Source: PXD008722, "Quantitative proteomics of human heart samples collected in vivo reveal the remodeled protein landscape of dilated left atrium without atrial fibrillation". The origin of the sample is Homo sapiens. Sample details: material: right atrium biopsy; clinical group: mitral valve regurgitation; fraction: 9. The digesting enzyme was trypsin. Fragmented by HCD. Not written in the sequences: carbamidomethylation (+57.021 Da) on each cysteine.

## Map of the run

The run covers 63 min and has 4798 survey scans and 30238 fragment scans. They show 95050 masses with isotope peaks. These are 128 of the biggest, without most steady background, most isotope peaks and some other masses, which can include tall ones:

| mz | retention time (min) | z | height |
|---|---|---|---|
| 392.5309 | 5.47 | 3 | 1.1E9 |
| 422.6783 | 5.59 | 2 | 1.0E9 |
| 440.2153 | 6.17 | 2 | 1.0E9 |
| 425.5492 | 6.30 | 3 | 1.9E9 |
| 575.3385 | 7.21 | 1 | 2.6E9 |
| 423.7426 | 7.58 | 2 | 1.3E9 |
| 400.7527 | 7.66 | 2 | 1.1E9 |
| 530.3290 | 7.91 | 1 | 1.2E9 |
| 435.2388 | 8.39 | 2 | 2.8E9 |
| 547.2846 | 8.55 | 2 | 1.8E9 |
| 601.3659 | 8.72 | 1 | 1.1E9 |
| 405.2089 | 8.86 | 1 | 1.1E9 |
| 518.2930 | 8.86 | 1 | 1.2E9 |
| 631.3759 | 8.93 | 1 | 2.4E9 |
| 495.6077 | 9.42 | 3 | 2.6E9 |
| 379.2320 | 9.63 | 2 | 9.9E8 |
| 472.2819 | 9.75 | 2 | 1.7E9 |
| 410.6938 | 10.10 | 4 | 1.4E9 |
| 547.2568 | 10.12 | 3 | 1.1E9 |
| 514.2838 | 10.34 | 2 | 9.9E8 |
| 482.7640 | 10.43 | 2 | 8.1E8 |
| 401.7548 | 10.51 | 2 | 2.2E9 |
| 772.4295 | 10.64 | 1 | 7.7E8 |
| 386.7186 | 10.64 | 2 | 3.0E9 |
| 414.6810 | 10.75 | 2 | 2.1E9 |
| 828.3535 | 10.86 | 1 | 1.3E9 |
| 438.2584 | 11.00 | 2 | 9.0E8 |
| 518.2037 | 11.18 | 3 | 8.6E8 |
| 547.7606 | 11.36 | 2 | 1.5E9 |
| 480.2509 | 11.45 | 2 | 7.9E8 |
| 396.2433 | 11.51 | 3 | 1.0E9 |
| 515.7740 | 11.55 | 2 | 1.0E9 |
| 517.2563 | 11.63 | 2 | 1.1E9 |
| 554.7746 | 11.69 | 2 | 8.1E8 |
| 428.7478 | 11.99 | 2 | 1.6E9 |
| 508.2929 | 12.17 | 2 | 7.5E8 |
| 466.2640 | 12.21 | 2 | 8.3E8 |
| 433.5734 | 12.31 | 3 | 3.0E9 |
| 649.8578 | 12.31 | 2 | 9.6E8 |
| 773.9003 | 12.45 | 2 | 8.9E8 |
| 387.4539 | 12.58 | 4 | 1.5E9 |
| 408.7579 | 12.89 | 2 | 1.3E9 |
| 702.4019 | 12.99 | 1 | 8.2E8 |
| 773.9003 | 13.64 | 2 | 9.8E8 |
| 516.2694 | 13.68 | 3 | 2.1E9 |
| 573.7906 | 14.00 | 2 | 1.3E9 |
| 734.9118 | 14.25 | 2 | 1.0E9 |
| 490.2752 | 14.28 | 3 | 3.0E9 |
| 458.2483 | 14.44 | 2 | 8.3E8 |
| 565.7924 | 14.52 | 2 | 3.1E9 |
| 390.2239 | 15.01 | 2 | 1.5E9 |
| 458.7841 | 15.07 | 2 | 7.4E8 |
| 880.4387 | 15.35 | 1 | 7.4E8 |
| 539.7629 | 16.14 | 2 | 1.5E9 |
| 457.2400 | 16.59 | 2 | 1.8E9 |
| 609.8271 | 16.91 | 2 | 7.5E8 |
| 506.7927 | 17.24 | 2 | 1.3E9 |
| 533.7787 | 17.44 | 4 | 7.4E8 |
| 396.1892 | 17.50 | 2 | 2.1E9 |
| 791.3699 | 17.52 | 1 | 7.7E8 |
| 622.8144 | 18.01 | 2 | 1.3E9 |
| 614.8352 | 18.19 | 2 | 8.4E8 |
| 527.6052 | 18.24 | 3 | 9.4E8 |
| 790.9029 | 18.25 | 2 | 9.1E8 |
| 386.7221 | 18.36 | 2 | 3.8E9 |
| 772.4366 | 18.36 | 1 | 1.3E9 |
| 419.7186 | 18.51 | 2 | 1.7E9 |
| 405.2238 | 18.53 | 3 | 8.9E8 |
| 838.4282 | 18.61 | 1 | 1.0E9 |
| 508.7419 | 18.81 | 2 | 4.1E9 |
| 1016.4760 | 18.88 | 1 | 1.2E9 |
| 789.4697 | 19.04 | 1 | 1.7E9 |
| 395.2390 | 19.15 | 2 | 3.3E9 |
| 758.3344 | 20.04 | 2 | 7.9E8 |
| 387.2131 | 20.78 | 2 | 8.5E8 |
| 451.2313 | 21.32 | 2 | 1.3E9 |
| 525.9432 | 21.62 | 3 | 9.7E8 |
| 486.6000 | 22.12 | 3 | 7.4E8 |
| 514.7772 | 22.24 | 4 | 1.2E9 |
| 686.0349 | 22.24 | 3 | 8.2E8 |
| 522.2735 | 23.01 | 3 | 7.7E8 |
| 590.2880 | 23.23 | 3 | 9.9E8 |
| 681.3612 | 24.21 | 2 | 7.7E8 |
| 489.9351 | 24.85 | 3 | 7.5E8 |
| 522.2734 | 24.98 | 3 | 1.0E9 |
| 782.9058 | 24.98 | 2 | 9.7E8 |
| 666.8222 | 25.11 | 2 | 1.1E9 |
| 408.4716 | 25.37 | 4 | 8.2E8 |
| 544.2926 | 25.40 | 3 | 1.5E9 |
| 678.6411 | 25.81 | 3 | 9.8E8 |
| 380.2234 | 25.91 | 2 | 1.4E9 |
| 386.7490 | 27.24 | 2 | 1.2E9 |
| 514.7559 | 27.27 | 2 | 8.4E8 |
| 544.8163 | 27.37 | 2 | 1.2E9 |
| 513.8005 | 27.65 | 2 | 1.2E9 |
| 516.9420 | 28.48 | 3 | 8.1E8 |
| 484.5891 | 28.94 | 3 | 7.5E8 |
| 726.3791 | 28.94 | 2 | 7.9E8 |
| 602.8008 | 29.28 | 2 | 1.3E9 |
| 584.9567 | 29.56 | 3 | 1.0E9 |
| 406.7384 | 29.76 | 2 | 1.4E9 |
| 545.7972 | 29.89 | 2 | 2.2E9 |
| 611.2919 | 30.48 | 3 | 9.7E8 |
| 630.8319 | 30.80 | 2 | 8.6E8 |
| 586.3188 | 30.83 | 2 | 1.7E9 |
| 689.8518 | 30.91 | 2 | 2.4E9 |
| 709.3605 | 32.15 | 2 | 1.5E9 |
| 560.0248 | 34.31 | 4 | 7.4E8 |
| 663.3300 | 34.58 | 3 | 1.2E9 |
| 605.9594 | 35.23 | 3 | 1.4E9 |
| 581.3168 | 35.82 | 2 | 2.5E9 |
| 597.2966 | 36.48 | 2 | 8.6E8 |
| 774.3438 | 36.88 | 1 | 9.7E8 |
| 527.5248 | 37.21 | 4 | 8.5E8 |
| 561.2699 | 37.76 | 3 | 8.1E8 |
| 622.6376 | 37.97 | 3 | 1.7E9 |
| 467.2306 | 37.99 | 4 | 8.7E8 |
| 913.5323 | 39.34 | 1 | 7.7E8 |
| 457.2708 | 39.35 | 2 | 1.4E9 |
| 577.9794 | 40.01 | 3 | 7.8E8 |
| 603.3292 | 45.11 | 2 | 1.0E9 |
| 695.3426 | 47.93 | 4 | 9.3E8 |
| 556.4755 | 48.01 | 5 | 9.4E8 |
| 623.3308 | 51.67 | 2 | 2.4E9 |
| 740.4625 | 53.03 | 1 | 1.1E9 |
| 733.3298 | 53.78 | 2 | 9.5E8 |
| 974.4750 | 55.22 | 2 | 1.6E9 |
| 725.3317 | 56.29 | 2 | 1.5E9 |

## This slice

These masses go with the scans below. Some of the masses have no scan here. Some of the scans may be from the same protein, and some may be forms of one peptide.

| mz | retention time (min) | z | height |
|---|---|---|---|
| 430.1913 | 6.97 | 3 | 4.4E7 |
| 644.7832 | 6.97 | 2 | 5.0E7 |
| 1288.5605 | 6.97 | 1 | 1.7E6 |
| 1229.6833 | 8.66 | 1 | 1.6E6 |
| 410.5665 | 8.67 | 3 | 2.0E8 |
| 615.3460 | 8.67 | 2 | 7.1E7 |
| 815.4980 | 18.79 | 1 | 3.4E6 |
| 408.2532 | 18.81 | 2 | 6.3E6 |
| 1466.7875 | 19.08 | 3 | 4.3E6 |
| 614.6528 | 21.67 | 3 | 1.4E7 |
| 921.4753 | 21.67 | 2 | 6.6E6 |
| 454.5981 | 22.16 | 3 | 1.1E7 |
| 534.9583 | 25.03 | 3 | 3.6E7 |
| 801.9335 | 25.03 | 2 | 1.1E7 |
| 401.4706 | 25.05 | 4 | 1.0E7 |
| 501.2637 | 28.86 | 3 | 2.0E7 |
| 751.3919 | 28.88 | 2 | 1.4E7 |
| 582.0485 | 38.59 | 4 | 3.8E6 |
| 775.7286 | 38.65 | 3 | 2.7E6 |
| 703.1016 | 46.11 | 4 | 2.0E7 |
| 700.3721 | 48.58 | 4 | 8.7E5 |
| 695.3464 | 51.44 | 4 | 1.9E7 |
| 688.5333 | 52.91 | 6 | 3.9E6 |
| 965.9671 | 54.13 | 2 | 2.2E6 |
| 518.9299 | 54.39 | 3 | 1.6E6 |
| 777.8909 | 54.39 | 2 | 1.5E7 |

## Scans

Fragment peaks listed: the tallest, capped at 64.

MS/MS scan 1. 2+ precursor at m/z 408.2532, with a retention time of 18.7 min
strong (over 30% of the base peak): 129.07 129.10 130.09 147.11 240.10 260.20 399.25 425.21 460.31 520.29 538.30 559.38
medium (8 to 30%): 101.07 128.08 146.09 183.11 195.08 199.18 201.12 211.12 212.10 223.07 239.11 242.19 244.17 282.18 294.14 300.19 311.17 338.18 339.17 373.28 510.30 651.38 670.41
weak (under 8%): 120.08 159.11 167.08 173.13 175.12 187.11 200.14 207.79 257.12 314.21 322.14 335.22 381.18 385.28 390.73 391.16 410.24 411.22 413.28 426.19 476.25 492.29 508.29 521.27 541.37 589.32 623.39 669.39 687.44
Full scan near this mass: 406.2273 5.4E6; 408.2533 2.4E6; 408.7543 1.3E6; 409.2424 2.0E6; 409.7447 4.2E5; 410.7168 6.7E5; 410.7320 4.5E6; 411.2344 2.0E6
Hits:
1. QQVSLLK [0.99]
Marked peaks: 101.07 -> a1 | 129.10 -> y1-H2O | 130.09 -> y1-NH3 | 147.11 -> y1 | 159.11 -> VS-CO internal | 173.13 -> SL-CO internal | 183.11 -> SL-H2O internal | 187.11 -> VS internal | 201.12 -> SL internal | 239.11 -> b2-H2O | 240.10 -> b2-NH3 | 242.19 -> y2-H2O | 257.12 -> b2 | 260.20 -> y2 | 282.18 -> VSL-H2O internal | 300.19 -> VSL internal | 314.21 -> SLL internal | 335.22 -> y6-H2O(2+) | 338.18 -> b3-H2O | 339.17 -> b3-NH3 | 373.28 -> y3 | 399.25 -> precursor-H2O(2+) | 413.28 -> VSLL internal | 425.21 -> b4-H2O | 426.19 -> b4-NH3 | 460.31 -> y4 | 538.30 -> b5-H2O | 541.37 -> y5-H2O | 559.38 -> y5 | 651.38 -> b6-H2O | 669.39 -> b6 | 670.41 -> y6-NH3 | 687.44 -> y6

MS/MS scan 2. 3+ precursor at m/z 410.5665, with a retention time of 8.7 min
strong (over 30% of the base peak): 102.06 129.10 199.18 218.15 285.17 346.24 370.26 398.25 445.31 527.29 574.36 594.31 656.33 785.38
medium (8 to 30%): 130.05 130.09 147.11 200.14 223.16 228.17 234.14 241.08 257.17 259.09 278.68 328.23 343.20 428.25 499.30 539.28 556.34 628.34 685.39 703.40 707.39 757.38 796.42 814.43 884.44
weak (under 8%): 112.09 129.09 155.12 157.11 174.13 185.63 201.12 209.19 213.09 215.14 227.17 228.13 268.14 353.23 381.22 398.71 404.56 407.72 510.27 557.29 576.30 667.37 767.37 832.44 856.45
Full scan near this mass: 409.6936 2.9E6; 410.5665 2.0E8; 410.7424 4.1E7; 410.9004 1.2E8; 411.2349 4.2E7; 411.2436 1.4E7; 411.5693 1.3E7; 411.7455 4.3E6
Hits:
1. RQLEEEVKAK [0.99]
Marked peaks: 102.06 -> imm(E) | 112.09 -> imm(R-NH3) | 129.10 -> y1-H2O | 130.09 -> y1-NH3 | 147.11 -> y1 | 200.14 -> y2-H2O | 201.12 -> y2-NH3 | 218.15 -> y2 | 223.16 -> y4(2+) | 228.17 -> VK internal | 241.08 -> EE-H2O internal | 257.17 -> a2 | 259.09 -> EE internal | 268.14 -> b2-NH3 | 278.68 -> y5-H2O(2+) | 285.17 -> b2 | 328.23 -> y3-H2O | 343.20 -> y6-H2O(2+) | 346.24 -> y3 | 370.26 -> a3 | 381.22 -> b3-NH3 | 398.25 -> b3 | 404.56 -> precursor-H2O(3+) | 407.72 -> y7-H2O(2+) | 428.25 -> EVKA internal | 445.31 -> y4 | 499.30 -> a4 | 510.27 -> b4-NH3 | 527.29 -> b4 | 556.34 -> y5-H2O | 574.36 -> y5 | 628.34 -> a5 | 656.33 -> b5 | 685.39 -> y6-H2O | 703.40 -> y6 | 757.38 -> a6 | 767.37 -> b6-H2O | 785.38 -> b6 | 814.43 -> y7-H2O | 832.44 -> y7 | 856.45 -> a7 | 884.44 -> b7

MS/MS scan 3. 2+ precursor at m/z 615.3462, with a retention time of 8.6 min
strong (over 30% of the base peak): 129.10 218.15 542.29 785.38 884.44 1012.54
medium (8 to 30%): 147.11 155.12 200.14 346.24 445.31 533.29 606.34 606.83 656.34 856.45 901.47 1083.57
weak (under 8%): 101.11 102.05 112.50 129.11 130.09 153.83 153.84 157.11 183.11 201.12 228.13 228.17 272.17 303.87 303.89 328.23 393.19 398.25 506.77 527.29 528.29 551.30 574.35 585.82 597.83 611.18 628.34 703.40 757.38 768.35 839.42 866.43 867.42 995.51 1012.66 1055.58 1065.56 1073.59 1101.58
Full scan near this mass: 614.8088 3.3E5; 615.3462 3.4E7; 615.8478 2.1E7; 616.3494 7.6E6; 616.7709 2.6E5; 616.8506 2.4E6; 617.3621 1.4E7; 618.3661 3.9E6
The same neutral mass as scan 2, in a different charge state and at about the same time. Shared peaks include scan 2's b6, b7, y1, y2, y3, y4, y5 and y6.
Hits:
1. RQLEEEVKAK [0.99]
Marked peaks: 101.11 -> imm(K) | 102.05 -> imm(E) | 129.10 -> y1-H2O | 130.09 -> y1-NH3 | 147.11 -> y1 | 200.14 -> y2-H2O | 201.12 -> y2-NH3 | 218.15 -> y2 | 228.17 -> VK internal | 328.23 -> y3-H2O | 346.24 -> y3 | 393.19 -> b6(2+) | 398.25 -> b3 | 445.31 -> y4 | 506.77 -> b8(2+) | 527.29 -> b4 | 533.29 -> b9-H2O(2+) | 542.29 -> b9(2+) | 574.35 -> y5 | 606.34 -> precursor-H2O(2+) | 606.83 -> precursor-NH3(2+) | 628.34 -> a5 | 656.34 -> b5 | 703.40 -> y6 | 757.38 -> a6 | 768.35 -> b6-NH3 | 785.38 -> b6 | 856.45 -> a7 | 866.43 -> b7-H2O | 867.42 -> b7-NH3 | 884.44 -> b7 | 995.51 -> b8-NH3 | 1012.54 -> b8 | 1055.58 -> a9 | 1065.56 -> b9-H2O | 1073.59 -> y9 | 1083.57 -> b9

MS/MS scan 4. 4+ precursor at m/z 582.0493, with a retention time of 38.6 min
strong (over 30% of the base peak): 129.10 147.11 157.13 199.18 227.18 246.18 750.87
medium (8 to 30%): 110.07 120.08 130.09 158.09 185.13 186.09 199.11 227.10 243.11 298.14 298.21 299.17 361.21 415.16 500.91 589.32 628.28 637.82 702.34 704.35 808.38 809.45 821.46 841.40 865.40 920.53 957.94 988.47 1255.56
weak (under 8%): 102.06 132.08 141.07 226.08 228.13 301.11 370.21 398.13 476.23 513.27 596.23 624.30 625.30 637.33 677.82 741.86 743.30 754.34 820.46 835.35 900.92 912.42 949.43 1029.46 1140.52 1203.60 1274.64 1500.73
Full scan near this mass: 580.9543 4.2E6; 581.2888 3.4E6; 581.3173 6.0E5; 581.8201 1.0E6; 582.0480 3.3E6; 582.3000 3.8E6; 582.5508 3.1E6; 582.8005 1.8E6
Hits:
1. LIAINANDPEASKFHDIDDVK [0.99]
Marked peaks: 102.06 -> imm(E) | 110.07 -> imm(H) | 120.08 -> imm(F) | 129.10 -> y1-H2O | 130.09 -> y1-NH3 | 147.11 -> y1 | 157.13 -> IA-CO internal | 158.09 -> NA-CO internal | 185.13 -> IA internal | 186.09 -> NA internal | 199.11 -> PE-CO internal | 199.18 -> a2 | 227.10 -> PE internal | 227.18 -> b2 | 228.13 -> IN internal | 246.18 -> y2 | 298.14 -> PEA internal | 298.21 -> b3 | 299.17 -> AIN internal | 301.11 -> AND internal | 361.21 -> y3 | 370.21 -> AINA internal | 415.16 -> NAND internal | 476.23 -> y4 | 500.91 -> y13(3+) | 513.27 -> PEASK internal | 589.32 -> y5 | 637.82 -> y11(2+) | 702.34 -> y12(2+) | 704.35 -> y6 | 741.86 -> y13-H2O(2+) | 750.87 -> y13(2+) | 808.38 -> y14(2+) | 841.40 -> y7 | 865.40 -> y15(2+) | 900.92 -> y16(2+) | 949.43 -> y17-NH3(2+) | 957.94 -> y17(2+) | 988.47 -> y8 | 1203.60 -> y10 | 1274.64 -> y11 | 1500.73 -> y13

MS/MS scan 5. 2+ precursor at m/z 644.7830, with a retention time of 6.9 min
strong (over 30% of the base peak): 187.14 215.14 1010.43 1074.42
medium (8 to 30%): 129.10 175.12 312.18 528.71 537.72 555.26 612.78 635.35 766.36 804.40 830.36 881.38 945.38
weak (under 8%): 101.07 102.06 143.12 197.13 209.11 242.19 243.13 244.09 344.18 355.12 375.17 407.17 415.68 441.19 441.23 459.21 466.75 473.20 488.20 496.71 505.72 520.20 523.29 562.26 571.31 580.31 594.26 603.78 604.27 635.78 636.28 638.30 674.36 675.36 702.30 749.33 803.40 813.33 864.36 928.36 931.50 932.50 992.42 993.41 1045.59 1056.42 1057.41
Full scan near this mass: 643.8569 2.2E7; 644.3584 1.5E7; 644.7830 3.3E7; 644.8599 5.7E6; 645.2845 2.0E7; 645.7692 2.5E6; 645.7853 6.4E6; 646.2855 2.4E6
Hits:
1. TLEDQM[+15.9949]NEHR [0.99]
Marked peaks: 101.07 -> imm(Q) | 102.06 -> imm(E) | 175.12 -> y1 | 187.14 -> a2 | 197.13 -> b2-H2O | 215.14 -> b2 | 243.13 -> LE internal | 244.09 -> DQ internal | 312.18 -> y2 | 344.18 -> b3 | 407.17 -> y6-NH3(2+) | 415.68 -> y6(2+) | 441.19 -> b4-H2O | 459.21 -> b4 | 473.20 -> y7(2+) | 505.72 -> y8-CH4SO(2+) | 528.71 -> y8-H2O(2+) | 537.72 -> y8(2+) | 555.26 -> y4 | 562.26 -> y9-CH4SO(2+) | 594.26 -> y9(2+) | 612.78 -> precursor-CH4SO(2+) | 635.78 -> precursor-H2O(2+) | 636.28 -> precursor-H2O(2+) 13C | 638.30 -> y5-CH4SO | 702.30 -> y5 | 766.36 -> y6-CH4SO | 813.33 -> y6-NH3 | 830.36 -> y6 | 881.38 -> y7-CH4SO | 928.36 -> y7-NH3 | 945.38 -> y7 | 1010.43 -> y8-CH4SO | 1056.42 -> y8-H2O | 1057.41 -> y8-NH3 | 1074.42 -> y8

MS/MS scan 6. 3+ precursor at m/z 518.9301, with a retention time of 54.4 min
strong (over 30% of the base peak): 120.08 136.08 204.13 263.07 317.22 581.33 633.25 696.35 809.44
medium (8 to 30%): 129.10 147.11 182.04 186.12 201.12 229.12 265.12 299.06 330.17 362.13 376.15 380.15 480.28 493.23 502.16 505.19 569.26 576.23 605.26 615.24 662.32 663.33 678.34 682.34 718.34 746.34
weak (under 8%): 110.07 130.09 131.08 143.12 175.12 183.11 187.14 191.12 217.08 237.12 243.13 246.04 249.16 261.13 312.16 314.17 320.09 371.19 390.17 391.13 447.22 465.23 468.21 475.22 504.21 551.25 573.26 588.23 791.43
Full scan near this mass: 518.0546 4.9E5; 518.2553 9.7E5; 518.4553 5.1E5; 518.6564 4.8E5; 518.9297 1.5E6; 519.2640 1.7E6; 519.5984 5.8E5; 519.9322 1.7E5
Hits:
1. DM[+15.9949]LEAGILDTYLGK [0.99]
Marked peaks: 129.10 -> y1-H2O | 130.09 -> y1-NH3 | 136.08 -> imm(Y) | 147.11 -> y1 | 186.12 -> y2-H2O | 201.12 -> LD-CO internal | 204.13 -> y2 | 217.08 -> DT internal | 229.12 -> LD internal | 237.12 -> TY-CO internal | 243.13 -> LE internal | 261.13 -> M[+15.9949]L internal | 263.07 -> b2 | 265.12 -> TY internal | 312.16 -> b3-CH4SO | 314.17 -> LEA internal | 317.22 -> y3 | 330.17 -> LDT internal | 362.13 -> DTY-H2O internal | 371.19 -> LEAG internal | 376.15 -> b3 | 380.15 -> DTY internal | 390.17 -> M[+15.9949]LE internal | 480.28 -> y4 | 493.23 -> LDTY internal | 505.19 -> b4 | 569.26 -> b6-CH4SO | 576.23 -> b5 | 581.33 -> y5 | 605.26 -> a6 | 615.24 -> b6-H2O | 633.25 -> b6 | 678.34 -> y6-H2O | 682.34 -> b7-CH4SO | 696.35 -> y6 | 718.34 -> a7 | 746.34 -> b7 | 791.43 -> y7-H2O | 809.44 -> y7

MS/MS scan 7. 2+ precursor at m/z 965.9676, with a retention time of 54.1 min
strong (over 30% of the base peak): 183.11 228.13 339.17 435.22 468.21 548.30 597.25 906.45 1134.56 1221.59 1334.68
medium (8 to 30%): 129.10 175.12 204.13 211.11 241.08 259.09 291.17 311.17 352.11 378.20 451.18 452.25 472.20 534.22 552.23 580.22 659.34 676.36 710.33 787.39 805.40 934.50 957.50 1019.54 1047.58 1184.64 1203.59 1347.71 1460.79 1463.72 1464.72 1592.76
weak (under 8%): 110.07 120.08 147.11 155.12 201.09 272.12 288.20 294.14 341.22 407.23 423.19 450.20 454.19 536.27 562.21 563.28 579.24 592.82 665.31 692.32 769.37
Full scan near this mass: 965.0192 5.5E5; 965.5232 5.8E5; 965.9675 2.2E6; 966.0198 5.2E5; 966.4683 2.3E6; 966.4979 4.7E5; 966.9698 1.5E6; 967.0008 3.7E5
Hits:
1. NLQ[-17.0265]EEISDLTEQLGSSGK [0.60]
2. N[-17.0265]LQEEISDLTEQLGSSGK [0.15]
3. another sequence or form [0.25]
Marked peaks (best match): 129.10 -> y1-H2O | 147.11 -> y1 | 204.13 -> y2 | 211.11 -> b2-NH3 | 228.13 -> b2 | 241.08 -> Q[-17.0265]E internal | 259.09 -> EE internal | 291.17 -> y3 | 311.17 -> a3 | 339.17 -> b3 | 378.20 -> y4 | 435.22 -> y5 | 450.20 -> b4-H2O | 451.18 -> b4-NH3 | 468.21 -> b4 | 548.30 -> y6 | 579.24 -> b5-H2O | 580.22 -> b5-NH3 | 597.25 -> b5 | 659.34 -> y7-NH3 | 676.36 -> y7 | 692.32 -> b6-H2O | 710.33 -> b6 | 787.39 -> y8-H2O | 805.40 -> y8 | 906.45 -> y9 | 1019.54 -> y10 | 1134.56 -> y11 | 1203.59 -> y12-H2O | 1221.59 -> y12 | 1334.68 -> y13 | 1463.72 -> y14 | 1464.72 -> y14 13C | 1592.76 -> y15

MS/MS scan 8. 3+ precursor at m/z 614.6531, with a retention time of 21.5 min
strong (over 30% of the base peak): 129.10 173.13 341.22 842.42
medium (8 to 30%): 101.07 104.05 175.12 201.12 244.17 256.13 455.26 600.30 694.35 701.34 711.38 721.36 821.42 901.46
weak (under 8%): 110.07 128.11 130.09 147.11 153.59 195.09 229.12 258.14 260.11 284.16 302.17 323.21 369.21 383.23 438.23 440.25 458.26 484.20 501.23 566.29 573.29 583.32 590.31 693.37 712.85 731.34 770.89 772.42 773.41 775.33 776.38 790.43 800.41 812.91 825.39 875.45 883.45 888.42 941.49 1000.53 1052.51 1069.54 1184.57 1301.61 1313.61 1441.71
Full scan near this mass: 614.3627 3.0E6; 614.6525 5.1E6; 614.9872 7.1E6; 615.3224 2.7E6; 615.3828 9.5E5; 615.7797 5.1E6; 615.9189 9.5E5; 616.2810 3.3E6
Hits:
1. TVTVKEDQVMQQNPPK [0.99]
Marked peaks: 101.07 -> imm(Q) | 104.05 -> imm(M) | 129.10 -> y1-H2O | 130.09 -> y1-NH3 | 147.11 -> y1 | 173.13 -> a2 | 201.12 -> b2 | 244.17 -> y2 | 258.14 -> KE internal | 260.11 -> MQ internal | 284.16 -> b3-H2O | 302.17 -> b3 | 323.21 -> y3-H2O | 341.22 -> y3 | 383.23 -> b4-H2O | 438.23 -> y4-NH3 | 455.26 -> y4 | 458.26 -> TVKE internal | 501.23 -> KEDQ internal | 566.29 -> b10(2+) | 583.32 -> y5 | 694.35 -> b12(2+) | 711.38 -> y6 | 712.85 -> y12-NH3(2+) | 721.36 -> y12(2+) | 770.89 -> y13(2+) | 773.41 -> b7 | 812.91 -> y14-NH3(2+) | 821.42 -> y14(2+) | 825.39 -> y7-NH3 | 842.42 -> y7 | 883.45 -> b8-H2O | 901.46 -> b8 | 941.49 -> y8 | 1000.53 -> b9 | 1052.51 -> y9-NH3 | 1069.54 -> y9 | 1184.57 -> y10 | 1313.61 -> y11 | 1441.71 -> y12

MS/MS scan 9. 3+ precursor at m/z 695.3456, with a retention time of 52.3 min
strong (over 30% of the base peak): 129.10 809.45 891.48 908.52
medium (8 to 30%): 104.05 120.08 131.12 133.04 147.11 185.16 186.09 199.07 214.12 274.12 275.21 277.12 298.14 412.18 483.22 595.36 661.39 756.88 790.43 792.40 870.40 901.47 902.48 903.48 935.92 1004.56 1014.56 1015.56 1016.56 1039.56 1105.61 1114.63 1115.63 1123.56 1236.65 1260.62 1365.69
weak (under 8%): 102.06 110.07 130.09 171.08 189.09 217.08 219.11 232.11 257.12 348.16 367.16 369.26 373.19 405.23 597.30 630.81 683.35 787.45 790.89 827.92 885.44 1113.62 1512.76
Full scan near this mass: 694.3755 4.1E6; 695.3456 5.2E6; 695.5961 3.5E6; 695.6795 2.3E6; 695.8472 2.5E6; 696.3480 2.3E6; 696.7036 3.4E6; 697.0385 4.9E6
Hits:
1. ESVNAAFEMTLTEGSKLEK [0.99]
Marked peaks: 102.06 -> a1 | 104.05 -> imm(M) | 120.08 -> imm(F) | 129.10 -> y1-H2O | 130.09 -> y1-NH3 | 147.11 -> y1 | 189.09 -> a2 | 199.07 -> b2-H2O | 217.08 -> b2 | 257.12 -> NAA internal | 298.14 -> b3-H2O | 348.16 -> AFE internal | 412.18 -> b4-H2O | 483.22 -> b5-H2O | 661.39 -> y6 | 683.35 -> y12(2+) | 756.88 -> y13(2+) | 790.43 -> y7 | 792.40 -> y14(2+) | 827.92 -> y15(2+) | 891.48 -> y8 | 1004.56 -> y9 | 1105.61 -> y10 | 1236.65 -> y11 | 1365.69 -> y12 | 1512.76 -> y13
Likely interfering peptide: LVRPEVDVMCTAFHDNEETFLKK [z=4] - 275.21 -> y2 | 369.26 -> b3 | 595.36 -> b5 | 809.45 -> b7 | 908.52 -> b8 | 1039.56 -> b9 | 1123.56 -> y9 | 1260.62 -> y10

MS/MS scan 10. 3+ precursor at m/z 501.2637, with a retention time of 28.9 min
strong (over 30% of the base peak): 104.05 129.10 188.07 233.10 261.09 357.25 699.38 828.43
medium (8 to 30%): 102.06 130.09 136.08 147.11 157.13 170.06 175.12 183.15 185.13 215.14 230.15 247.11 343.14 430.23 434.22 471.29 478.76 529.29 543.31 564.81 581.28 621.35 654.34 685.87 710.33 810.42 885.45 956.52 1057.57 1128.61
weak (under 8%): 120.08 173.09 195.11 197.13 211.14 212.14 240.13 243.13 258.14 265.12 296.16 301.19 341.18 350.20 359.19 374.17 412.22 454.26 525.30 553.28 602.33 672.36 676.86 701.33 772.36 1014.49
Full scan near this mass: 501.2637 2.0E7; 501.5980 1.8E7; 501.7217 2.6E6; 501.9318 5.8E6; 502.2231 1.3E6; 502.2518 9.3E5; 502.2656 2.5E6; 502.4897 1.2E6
Hits:
1. MEIATKEPMNPIK [0.99]
Marked peaks: 102.06 -> imm(E) | 104.05 -> imm(M) | 129.10 -> y1-H2O | 130.09 -> y1-NH3 | 147.11 -> y1 | 157.13 -> IA-CO internal | 173.09 -> AT internal | 183.15 -> PI-CO internal | 185.13 -> IA internal | 211.14 -> PI internal | 212.14 -> TK-H2O internal | 215.14 -> EI-CO internal | 230.15 -> TK internal | 233.10 -> a2 | 240.13 -> KE-H2O internal | 243.13 -> EI internal | 258.14 -> KE internal | 261.09 -> b2 | 301.19 -> ATK internal | 341.18 -> TKE-H2O internal | 343.14 -> PMN internal | 350.20 -> y6(2+) | 357.25 -> y3 | 359.19 -> TKE internal | 374.17 -> b3 | 430.23 -> ATKE internal | 454.26 -> y4-NH3 | 471.29 -> y4 | 478.76 -> y8(2+) | 529.29 -> y9(2+) | 553.28 -> PMNPI internal | 564.81 -> y10(2+) | 602.33 -> y5 | 621.35 -> y11(2+) | 676.86 -> y12-H2O(2+) | 685.87 -> y12(2+) | 699.38 -> y6 | 810.42 -> y7-H2O | 828.43 -> y7 | 956.52 -> y8 | 1057.57 -> y9 | 1128.61 -> y10

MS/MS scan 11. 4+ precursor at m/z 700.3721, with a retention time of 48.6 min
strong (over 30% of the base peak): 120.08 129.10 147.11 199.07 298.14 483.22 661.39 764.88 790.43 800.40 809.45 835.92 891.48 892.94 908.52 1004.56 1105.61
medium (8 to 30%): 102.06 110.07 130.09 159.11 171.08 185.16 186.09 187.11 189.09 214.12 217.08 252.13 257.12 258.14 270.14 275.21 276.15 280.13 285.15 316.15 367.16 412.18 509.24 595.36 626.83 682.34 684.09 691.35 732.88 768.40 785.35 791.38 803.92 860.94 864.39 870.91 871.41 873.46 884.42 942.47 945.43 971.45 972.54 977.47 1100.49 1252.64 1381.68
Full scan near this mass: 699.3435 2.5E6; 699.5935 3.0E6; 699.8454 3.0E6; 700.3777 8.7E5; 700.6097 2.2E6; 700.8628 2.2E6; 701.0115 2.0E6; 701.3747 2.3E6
Hits:
1. IVVAMAKESVNAAFEMTLTEGSKLEK via the M+2 peak [0.90]
Marked peaks: 102.06 -> imm(E) | 120.08 -> imm(F) | 129.10 -> y1-H2O | 130.09 -> y1-NH3 | 147.11 -> y1 | 185.16 -> a2 | 257.12 -> NAA internal | 258.14 -> y2-H2O | 276.15 -> y2 | 285.15 -> VNA internal | 298.14 -> ESV-H2O internal | 316.15 -> ESV internal | 661.39 -> y6 | 790.43 -> y7 | 891.48 -> y8 | 1004.56 -> y9 | 1105.61 -> y10 | 1252.64 -> b24-NH3(2+)

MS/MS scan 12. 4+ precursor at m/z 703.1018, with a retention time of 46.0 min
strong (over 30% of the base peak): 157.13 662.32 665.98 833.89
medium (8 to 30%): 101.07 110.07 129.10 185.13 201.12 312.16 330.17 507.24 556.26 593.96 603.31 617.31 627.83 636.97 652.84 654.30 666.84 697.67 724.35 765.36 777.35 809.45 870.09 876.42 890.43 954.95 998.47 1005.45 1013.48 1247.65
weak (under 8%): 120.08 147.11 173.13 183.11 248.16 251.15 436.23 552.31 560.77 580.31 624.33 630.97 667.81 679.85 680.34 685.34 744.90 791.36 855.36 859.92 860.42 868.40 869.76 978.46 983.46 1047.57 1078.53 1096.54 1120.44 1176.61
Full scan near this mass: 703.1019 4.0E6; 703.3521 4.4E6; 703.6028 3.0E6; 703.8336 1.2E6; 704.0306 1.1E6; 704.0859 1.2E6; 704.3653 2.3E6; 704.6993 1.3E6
Hits:
1. ALQEAHQQ[+0.9840]ALDDLQAEEDKVNTLTK [0.35]
2. ALQEAHQ[+0.9840]QALDDLQAEEDKVNTLTK [0.30]
3. ALQ[+0.9840]EAHQQALDDLQAEEDKVNTLTK [0.20]
4. another sequence or form [0.15]
Marked peaks (best match): 101.07 -> imm(Q) | 110.07 -> imm(H) | 129.10 -> y1-H2O | 147.11 -> y1 | 157.13 -> a2 | 185.13 -> b2 | 248.16 -> y2 | 679.85 -> y12-NH3(2+) | 680.34 -> y12-NH3(2+) 13C | 685.34 -> y24(4+) | 744.90 -> y13(2+) | 859.92 -> y15(2+) | 860.42 -> y15(2+) 13C | 978.46 -> b9 | 1047.57 -> y9 | 1176.61 -> y10 | 1247.65 -> y11

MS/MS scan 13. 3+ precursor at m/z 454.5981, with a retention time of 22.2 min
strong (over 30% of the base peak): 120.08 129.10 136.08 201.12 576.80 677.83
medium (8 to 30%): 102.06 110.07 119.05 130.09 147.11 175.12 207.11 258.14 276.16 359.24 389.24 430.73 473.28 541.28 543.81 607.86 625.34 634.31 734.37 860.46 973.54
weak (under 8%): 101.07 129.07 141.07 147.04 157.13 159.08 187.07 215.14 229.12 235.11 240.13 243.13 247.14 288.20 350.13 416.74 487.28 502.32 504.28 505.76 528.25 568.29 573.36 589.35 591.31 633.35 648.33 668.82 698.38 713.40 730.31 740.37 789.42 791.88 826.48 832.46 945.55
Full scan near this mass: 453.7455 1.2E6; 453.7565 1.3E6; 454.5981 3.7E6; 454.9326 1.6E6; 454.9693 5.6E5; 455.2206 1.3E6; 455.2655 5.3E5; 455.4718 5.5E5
Hits:
1. FKRVEEAILEK [0.99]
Marked peaks: 102.06 -> imm(E) | 120.08 -> imm(F) | 129.10 -> y1-H2O | 130.09 -> y1-NH3 | 147.11 -> y1 | 258.14 -> y2-H2O | 276.16 -> y2 | 389.24 -> y3 | 430.73 -> b7(2+) | 487.28 -> b8(2+) | 502.32 -> y4 | 573.36 -> y5 | 607.86 -> y10(2+) | 789.42 -> b6 | 832.46 -> a7 | 860.46 -> b7 | 945.55 -> a8 | 973.54 -> b8

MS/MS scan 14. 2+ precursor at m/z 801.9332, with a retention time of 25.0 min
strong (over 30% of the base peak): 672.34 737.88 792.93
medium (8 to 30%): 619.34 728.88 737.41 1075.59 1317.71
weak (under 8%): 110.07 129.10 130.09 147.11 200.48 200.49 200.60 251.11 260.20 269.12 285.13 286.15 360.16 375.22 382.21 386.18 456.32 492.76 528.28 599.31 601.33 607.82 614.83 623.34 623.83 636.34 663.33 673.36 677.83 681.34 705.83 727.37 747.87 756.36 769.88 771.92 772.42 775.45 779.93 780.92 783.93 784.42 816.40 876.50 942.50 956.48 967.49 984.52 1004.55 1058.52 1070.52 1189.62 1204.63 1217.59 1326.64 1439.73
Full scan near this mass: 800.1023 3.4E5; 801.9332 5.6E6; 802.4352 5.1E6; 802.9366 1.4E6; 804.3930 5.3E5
Hits:
1. ERLEAQTRPFDLK [0.99]
Marked peaks: 129.10 -> y1-H2O | 130.09 -> y1-NH3 | 147.11 -> y1 | 260.20 -> y2 | 269.12 -> b2-NH3 | 286.15 -> b2 | 360.16 -> PFD internal | 375.22 -> y3 | 382.21 -> b3-NH3 | 492.76 -> b8(2+) | 528.28 -> b4 | 599.31 -> b5 | 601.33 -> y5-H2O | 614.83 -> b10(2+) | 619.34 -> y5 | 663.33 -> b11-H2O(2+) | 672.34 -> b11(2+) | 727.37 -> b6 | 728.88 -> b12(2+) | 737.41 -> y12(2+) | 775.45 -> y6 | 792.93 -> precursor-H2O(2+) | 876.50 -> y7 | 967.49 -> b8-NH3 | 984.52 -> b8 | 1004.55 -> y8 | 1075.59 -> y9 | 1204.63 -> y10 | 1317.71 -> y11 | 1326.64 -> b11-NH3 | 1439.73 -> b12-NH3
Likely interfering peptide: TFHFNTVEEVHSR [z=2] - 386.18 -> b3 | 756.36 -> y6 | 956.48 -> y8 | 1070.52 -> y9 | 1217.59 -> y10

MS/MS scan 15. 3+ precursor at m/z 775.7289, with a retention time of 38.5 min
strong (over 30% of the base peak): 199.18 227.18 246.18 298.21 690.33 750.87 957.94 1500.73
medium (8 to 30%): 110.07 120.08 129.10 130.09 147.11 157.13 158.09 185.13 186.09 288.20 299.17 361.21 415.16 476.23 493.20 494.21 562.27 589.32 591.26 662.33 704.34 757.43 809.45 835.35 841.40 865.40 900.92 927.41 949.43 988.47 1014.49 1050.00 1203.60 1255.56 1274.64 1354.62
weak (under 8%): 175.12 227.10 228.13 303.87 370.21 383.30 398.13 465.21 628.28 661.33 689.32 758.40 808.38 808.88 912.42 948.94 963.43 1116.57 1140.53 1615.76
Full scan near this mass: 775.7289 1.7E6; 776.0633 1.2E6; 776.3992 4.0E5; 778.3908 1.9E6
Same neutral mass as scan 4, in a different charge state and at about the same time. Recurring here: scan 4's y10, y11, y13, y13(2+), y14(2+), y15(2+), y16(2+) and y17(2+).
Hits:
1. LIAINANDPEASKFHDIDDVK [0.99]
Marked peaks: 110.07 -> imm(H) | 120.08 -> imm(F) | 129.10 -> y1-H2O | 130.09 -> y1-NH3 | 147.11 -> y1 | 157.13 -> IA-CO internal | 158.09 -> NA-CO internal | 185.13 -> IA internal | 186.09 -> NA internal | 199.18 -> a2 | 227.10 -> PE internal | 227.18 -> b2 | 228.13 -> IN internal | 246.18 -> y2 | 298.21 -> b3 | 299.17 -> AIN internal | 361.21 -> y3 | 370.21 -> AINA internal | 415.16 -> NAND internal | 476.23 -> y4 | 589.32 -> y5 | 704.34 -> y6 | 750.87 -> y13(2+) | 808.38 -> y14(2+) | 808.88 -> y14(2+) 13C | 841.40 -> y7 | 865.40 -> y15(2+) | 900.92 -> y16(2+) | 948.94 -> y17-H2O(2+) | 949.43 -> y17-NH3(2+) | 957.94 -> y17(2+) | 988.47 -> y8 | 1014.49 -> y18(2+) | 1050.00 -> y19(2+) | 1116.57 -> y9 | 1203.60 -> y10 | 1274.64 -> y11 | 1500.73 -> y13 | 1615.76 -> y14

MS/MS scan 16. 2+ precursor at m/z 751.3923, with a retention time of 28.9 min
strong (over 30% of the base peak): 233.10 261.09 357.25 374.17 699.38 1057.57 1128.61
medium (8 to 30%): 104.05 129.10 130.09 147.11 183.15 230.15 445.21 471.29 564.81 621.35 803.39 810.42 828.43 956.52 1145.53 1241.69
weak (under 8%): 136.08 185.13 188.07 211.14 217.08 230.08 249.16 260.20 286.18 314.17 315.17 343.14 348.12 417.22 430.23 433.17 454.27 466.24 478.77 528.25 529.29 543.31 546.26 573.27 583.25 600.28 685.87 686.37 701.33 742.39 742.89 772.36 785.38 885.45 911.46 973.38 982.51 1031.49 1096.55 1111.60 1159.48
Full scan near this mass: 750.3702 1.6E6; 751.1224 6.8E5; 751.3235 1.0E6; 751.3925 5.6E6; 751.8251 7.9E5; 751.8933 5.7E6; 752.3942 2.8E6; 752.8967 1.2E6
The same neutral mass as scan 10, in a different charge state and at about the same time. Shared peaks include scan 10's y8, y8(2+), y9, y9(2+), y10, y10(2+), y11(2+) and y12(2+).
Hits:
1. MEIATKEPMNPIK [0.99]
Marked peaks: 104.05 -> imm(M) | 129.10 -> y1-H2O | 130.09 -> y1-NH3 | 147.11 -> y1 | 183.15 -> PI-CO internal | 185.13 -> IA internal | 211.14 -> PI internal | 230.15 -> TK internal | 233.10 -> a2 | 260.20 -> y2 | 261.09 -> b2 | 286.18 -> IAT internal | 314.17 -> EIA internal | 343.14 -> PMN internal | 357.25 -> y3 | 374.17 -> b3 | 417.22 -> a4 | 430.23 -> ATKE internal | 445.21 -> b4 | 454.27 -> y4-NH3 | 471.29 -> y4 | 478.77 -> y8(2+) | 528.25 -> b5-H2O | 529.29 -> y9(2+) | 546.26 -> b5 | 564.81 -> y10(2+) | 573.27 -> b10(2+) | 621.35 -> y11(2+) | 685.87 -> y12(2+) | 686.37 -> y12(2+) 13C | 699.38 -> y6 | 742.39 -> precursor-H2O(2+) | 742.89 -> precursor-H2O(2+) 13C | 785.38 -> b7-H2O | 803.39 -> b7 | 810.42 -> y7-H2O | 828.43 -> y7 | 956.52 -> y8 | 1031.49 -> b9 | 1057.57 -> y9 | 1128.61 -> y10 | 1145.53 -> b10 | 1241.69 -> y11

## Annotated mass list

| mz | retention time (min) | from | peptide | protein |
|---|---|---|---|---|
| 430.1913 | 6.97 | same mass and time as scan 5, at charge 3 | TLEDQM[+15.9949]NEHR | MYH7 |
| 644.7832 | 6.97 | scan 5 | TLEDQM[+15.9949]NEHR | MYH7 |
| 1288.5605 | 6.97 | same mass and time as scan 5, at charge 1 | TLEDQM[+15.9949]NEHR | MYH7 |
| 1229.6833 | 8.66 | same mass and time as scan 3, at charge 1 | RQLEEEVKAK | MYH7 |
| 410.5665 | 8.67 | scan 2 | RQLEEEVKAK | MYH7 |
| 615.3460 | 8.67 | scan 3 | RQLEEEVKAK | MYH7 |
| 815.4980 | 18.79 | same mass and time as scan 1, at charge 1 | QQVSLLK | AIMP1 |
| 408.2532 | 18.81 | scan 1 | QQVSLLK | AIMP1 |
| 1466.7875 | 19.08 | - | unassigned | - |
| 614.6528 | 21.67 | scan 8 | TVTVKEDQVMQQNPPK | MYH7 |
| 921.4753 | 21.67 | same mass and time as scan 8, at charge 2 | TVTVKEDQVMQQNPPK | MYH7 |
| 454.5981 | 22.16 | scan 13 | FKRVEEAILEK | CCDC127 |
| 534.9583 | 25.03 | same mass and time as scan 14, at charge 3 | ERLEAQTRPFDLK | MYH7 |
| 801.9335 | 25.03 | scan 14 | ERLEAQTRPFDLK | MYH7 |
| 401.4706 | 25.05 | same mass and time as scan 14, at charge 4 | ERLEAQTRPFDLK | MYH7 |
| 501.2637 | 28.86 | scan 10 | MEIATKEPMNPIK | PPA2 |
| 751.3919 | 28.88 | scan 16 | MEIATKEPMNPIK | PPA2 |
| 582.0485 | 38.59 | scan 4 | LIAINANDPEASKFHDIDDVK | PPA2 |
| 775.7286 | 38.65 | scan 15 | LIAINANDPEASKFHDIDDVK | PPA2 |
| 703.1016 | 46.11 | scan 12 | ALQEAHQQ[+0.9840]ALDDLQAEEDKVNTLTK (site uncertain) | MYH7 |
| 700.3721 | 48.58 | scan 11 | IVVAMAKESVNAAFEMTLTEGSKLEK via the M+2 peak | ECHS1 |
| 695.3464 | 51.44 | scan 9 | ESVNAAFEMTLTEGSKLEK | ECHS1 |
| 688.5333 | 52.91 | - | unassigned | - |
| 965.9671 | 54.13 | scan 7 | NLQ[-17.0265]EEISDLTEQLGSSGK (uncertain) | MYH7, if the peptide is right |
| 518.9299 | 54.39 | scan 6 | DM[+15.9949]LEAGILDTYLGK | CCT8 |
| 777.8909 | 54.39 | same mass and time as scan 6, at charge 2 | DM[+15.9949]LEAGILDTYLGK | CCT8 |

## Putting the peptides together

- Scans 2, 3, 5, 8, 12 and 14: 5 peptides of Myosin-7 (MYH7, P12883). These scans cover residues 22-34, 68-83, 998-1022, 1251-1260 and 1317-1326 of its 1935 residues. Scan 7 may belong here too.
- Scans 4, 10, 15 and 16: 2 peptides of Inorganic pyrophosphatase 2, mitochondrial (PPA2, Q9H2U2). These scans cover residues 106-118 and 204-224 of its 334 residues.
- Scans 9 and 11: 2 peptides of Enoyl-CoA hydratase, mitochondrial (ECHS1, P30084). These scans cover residues 235-260 of its 290 residues.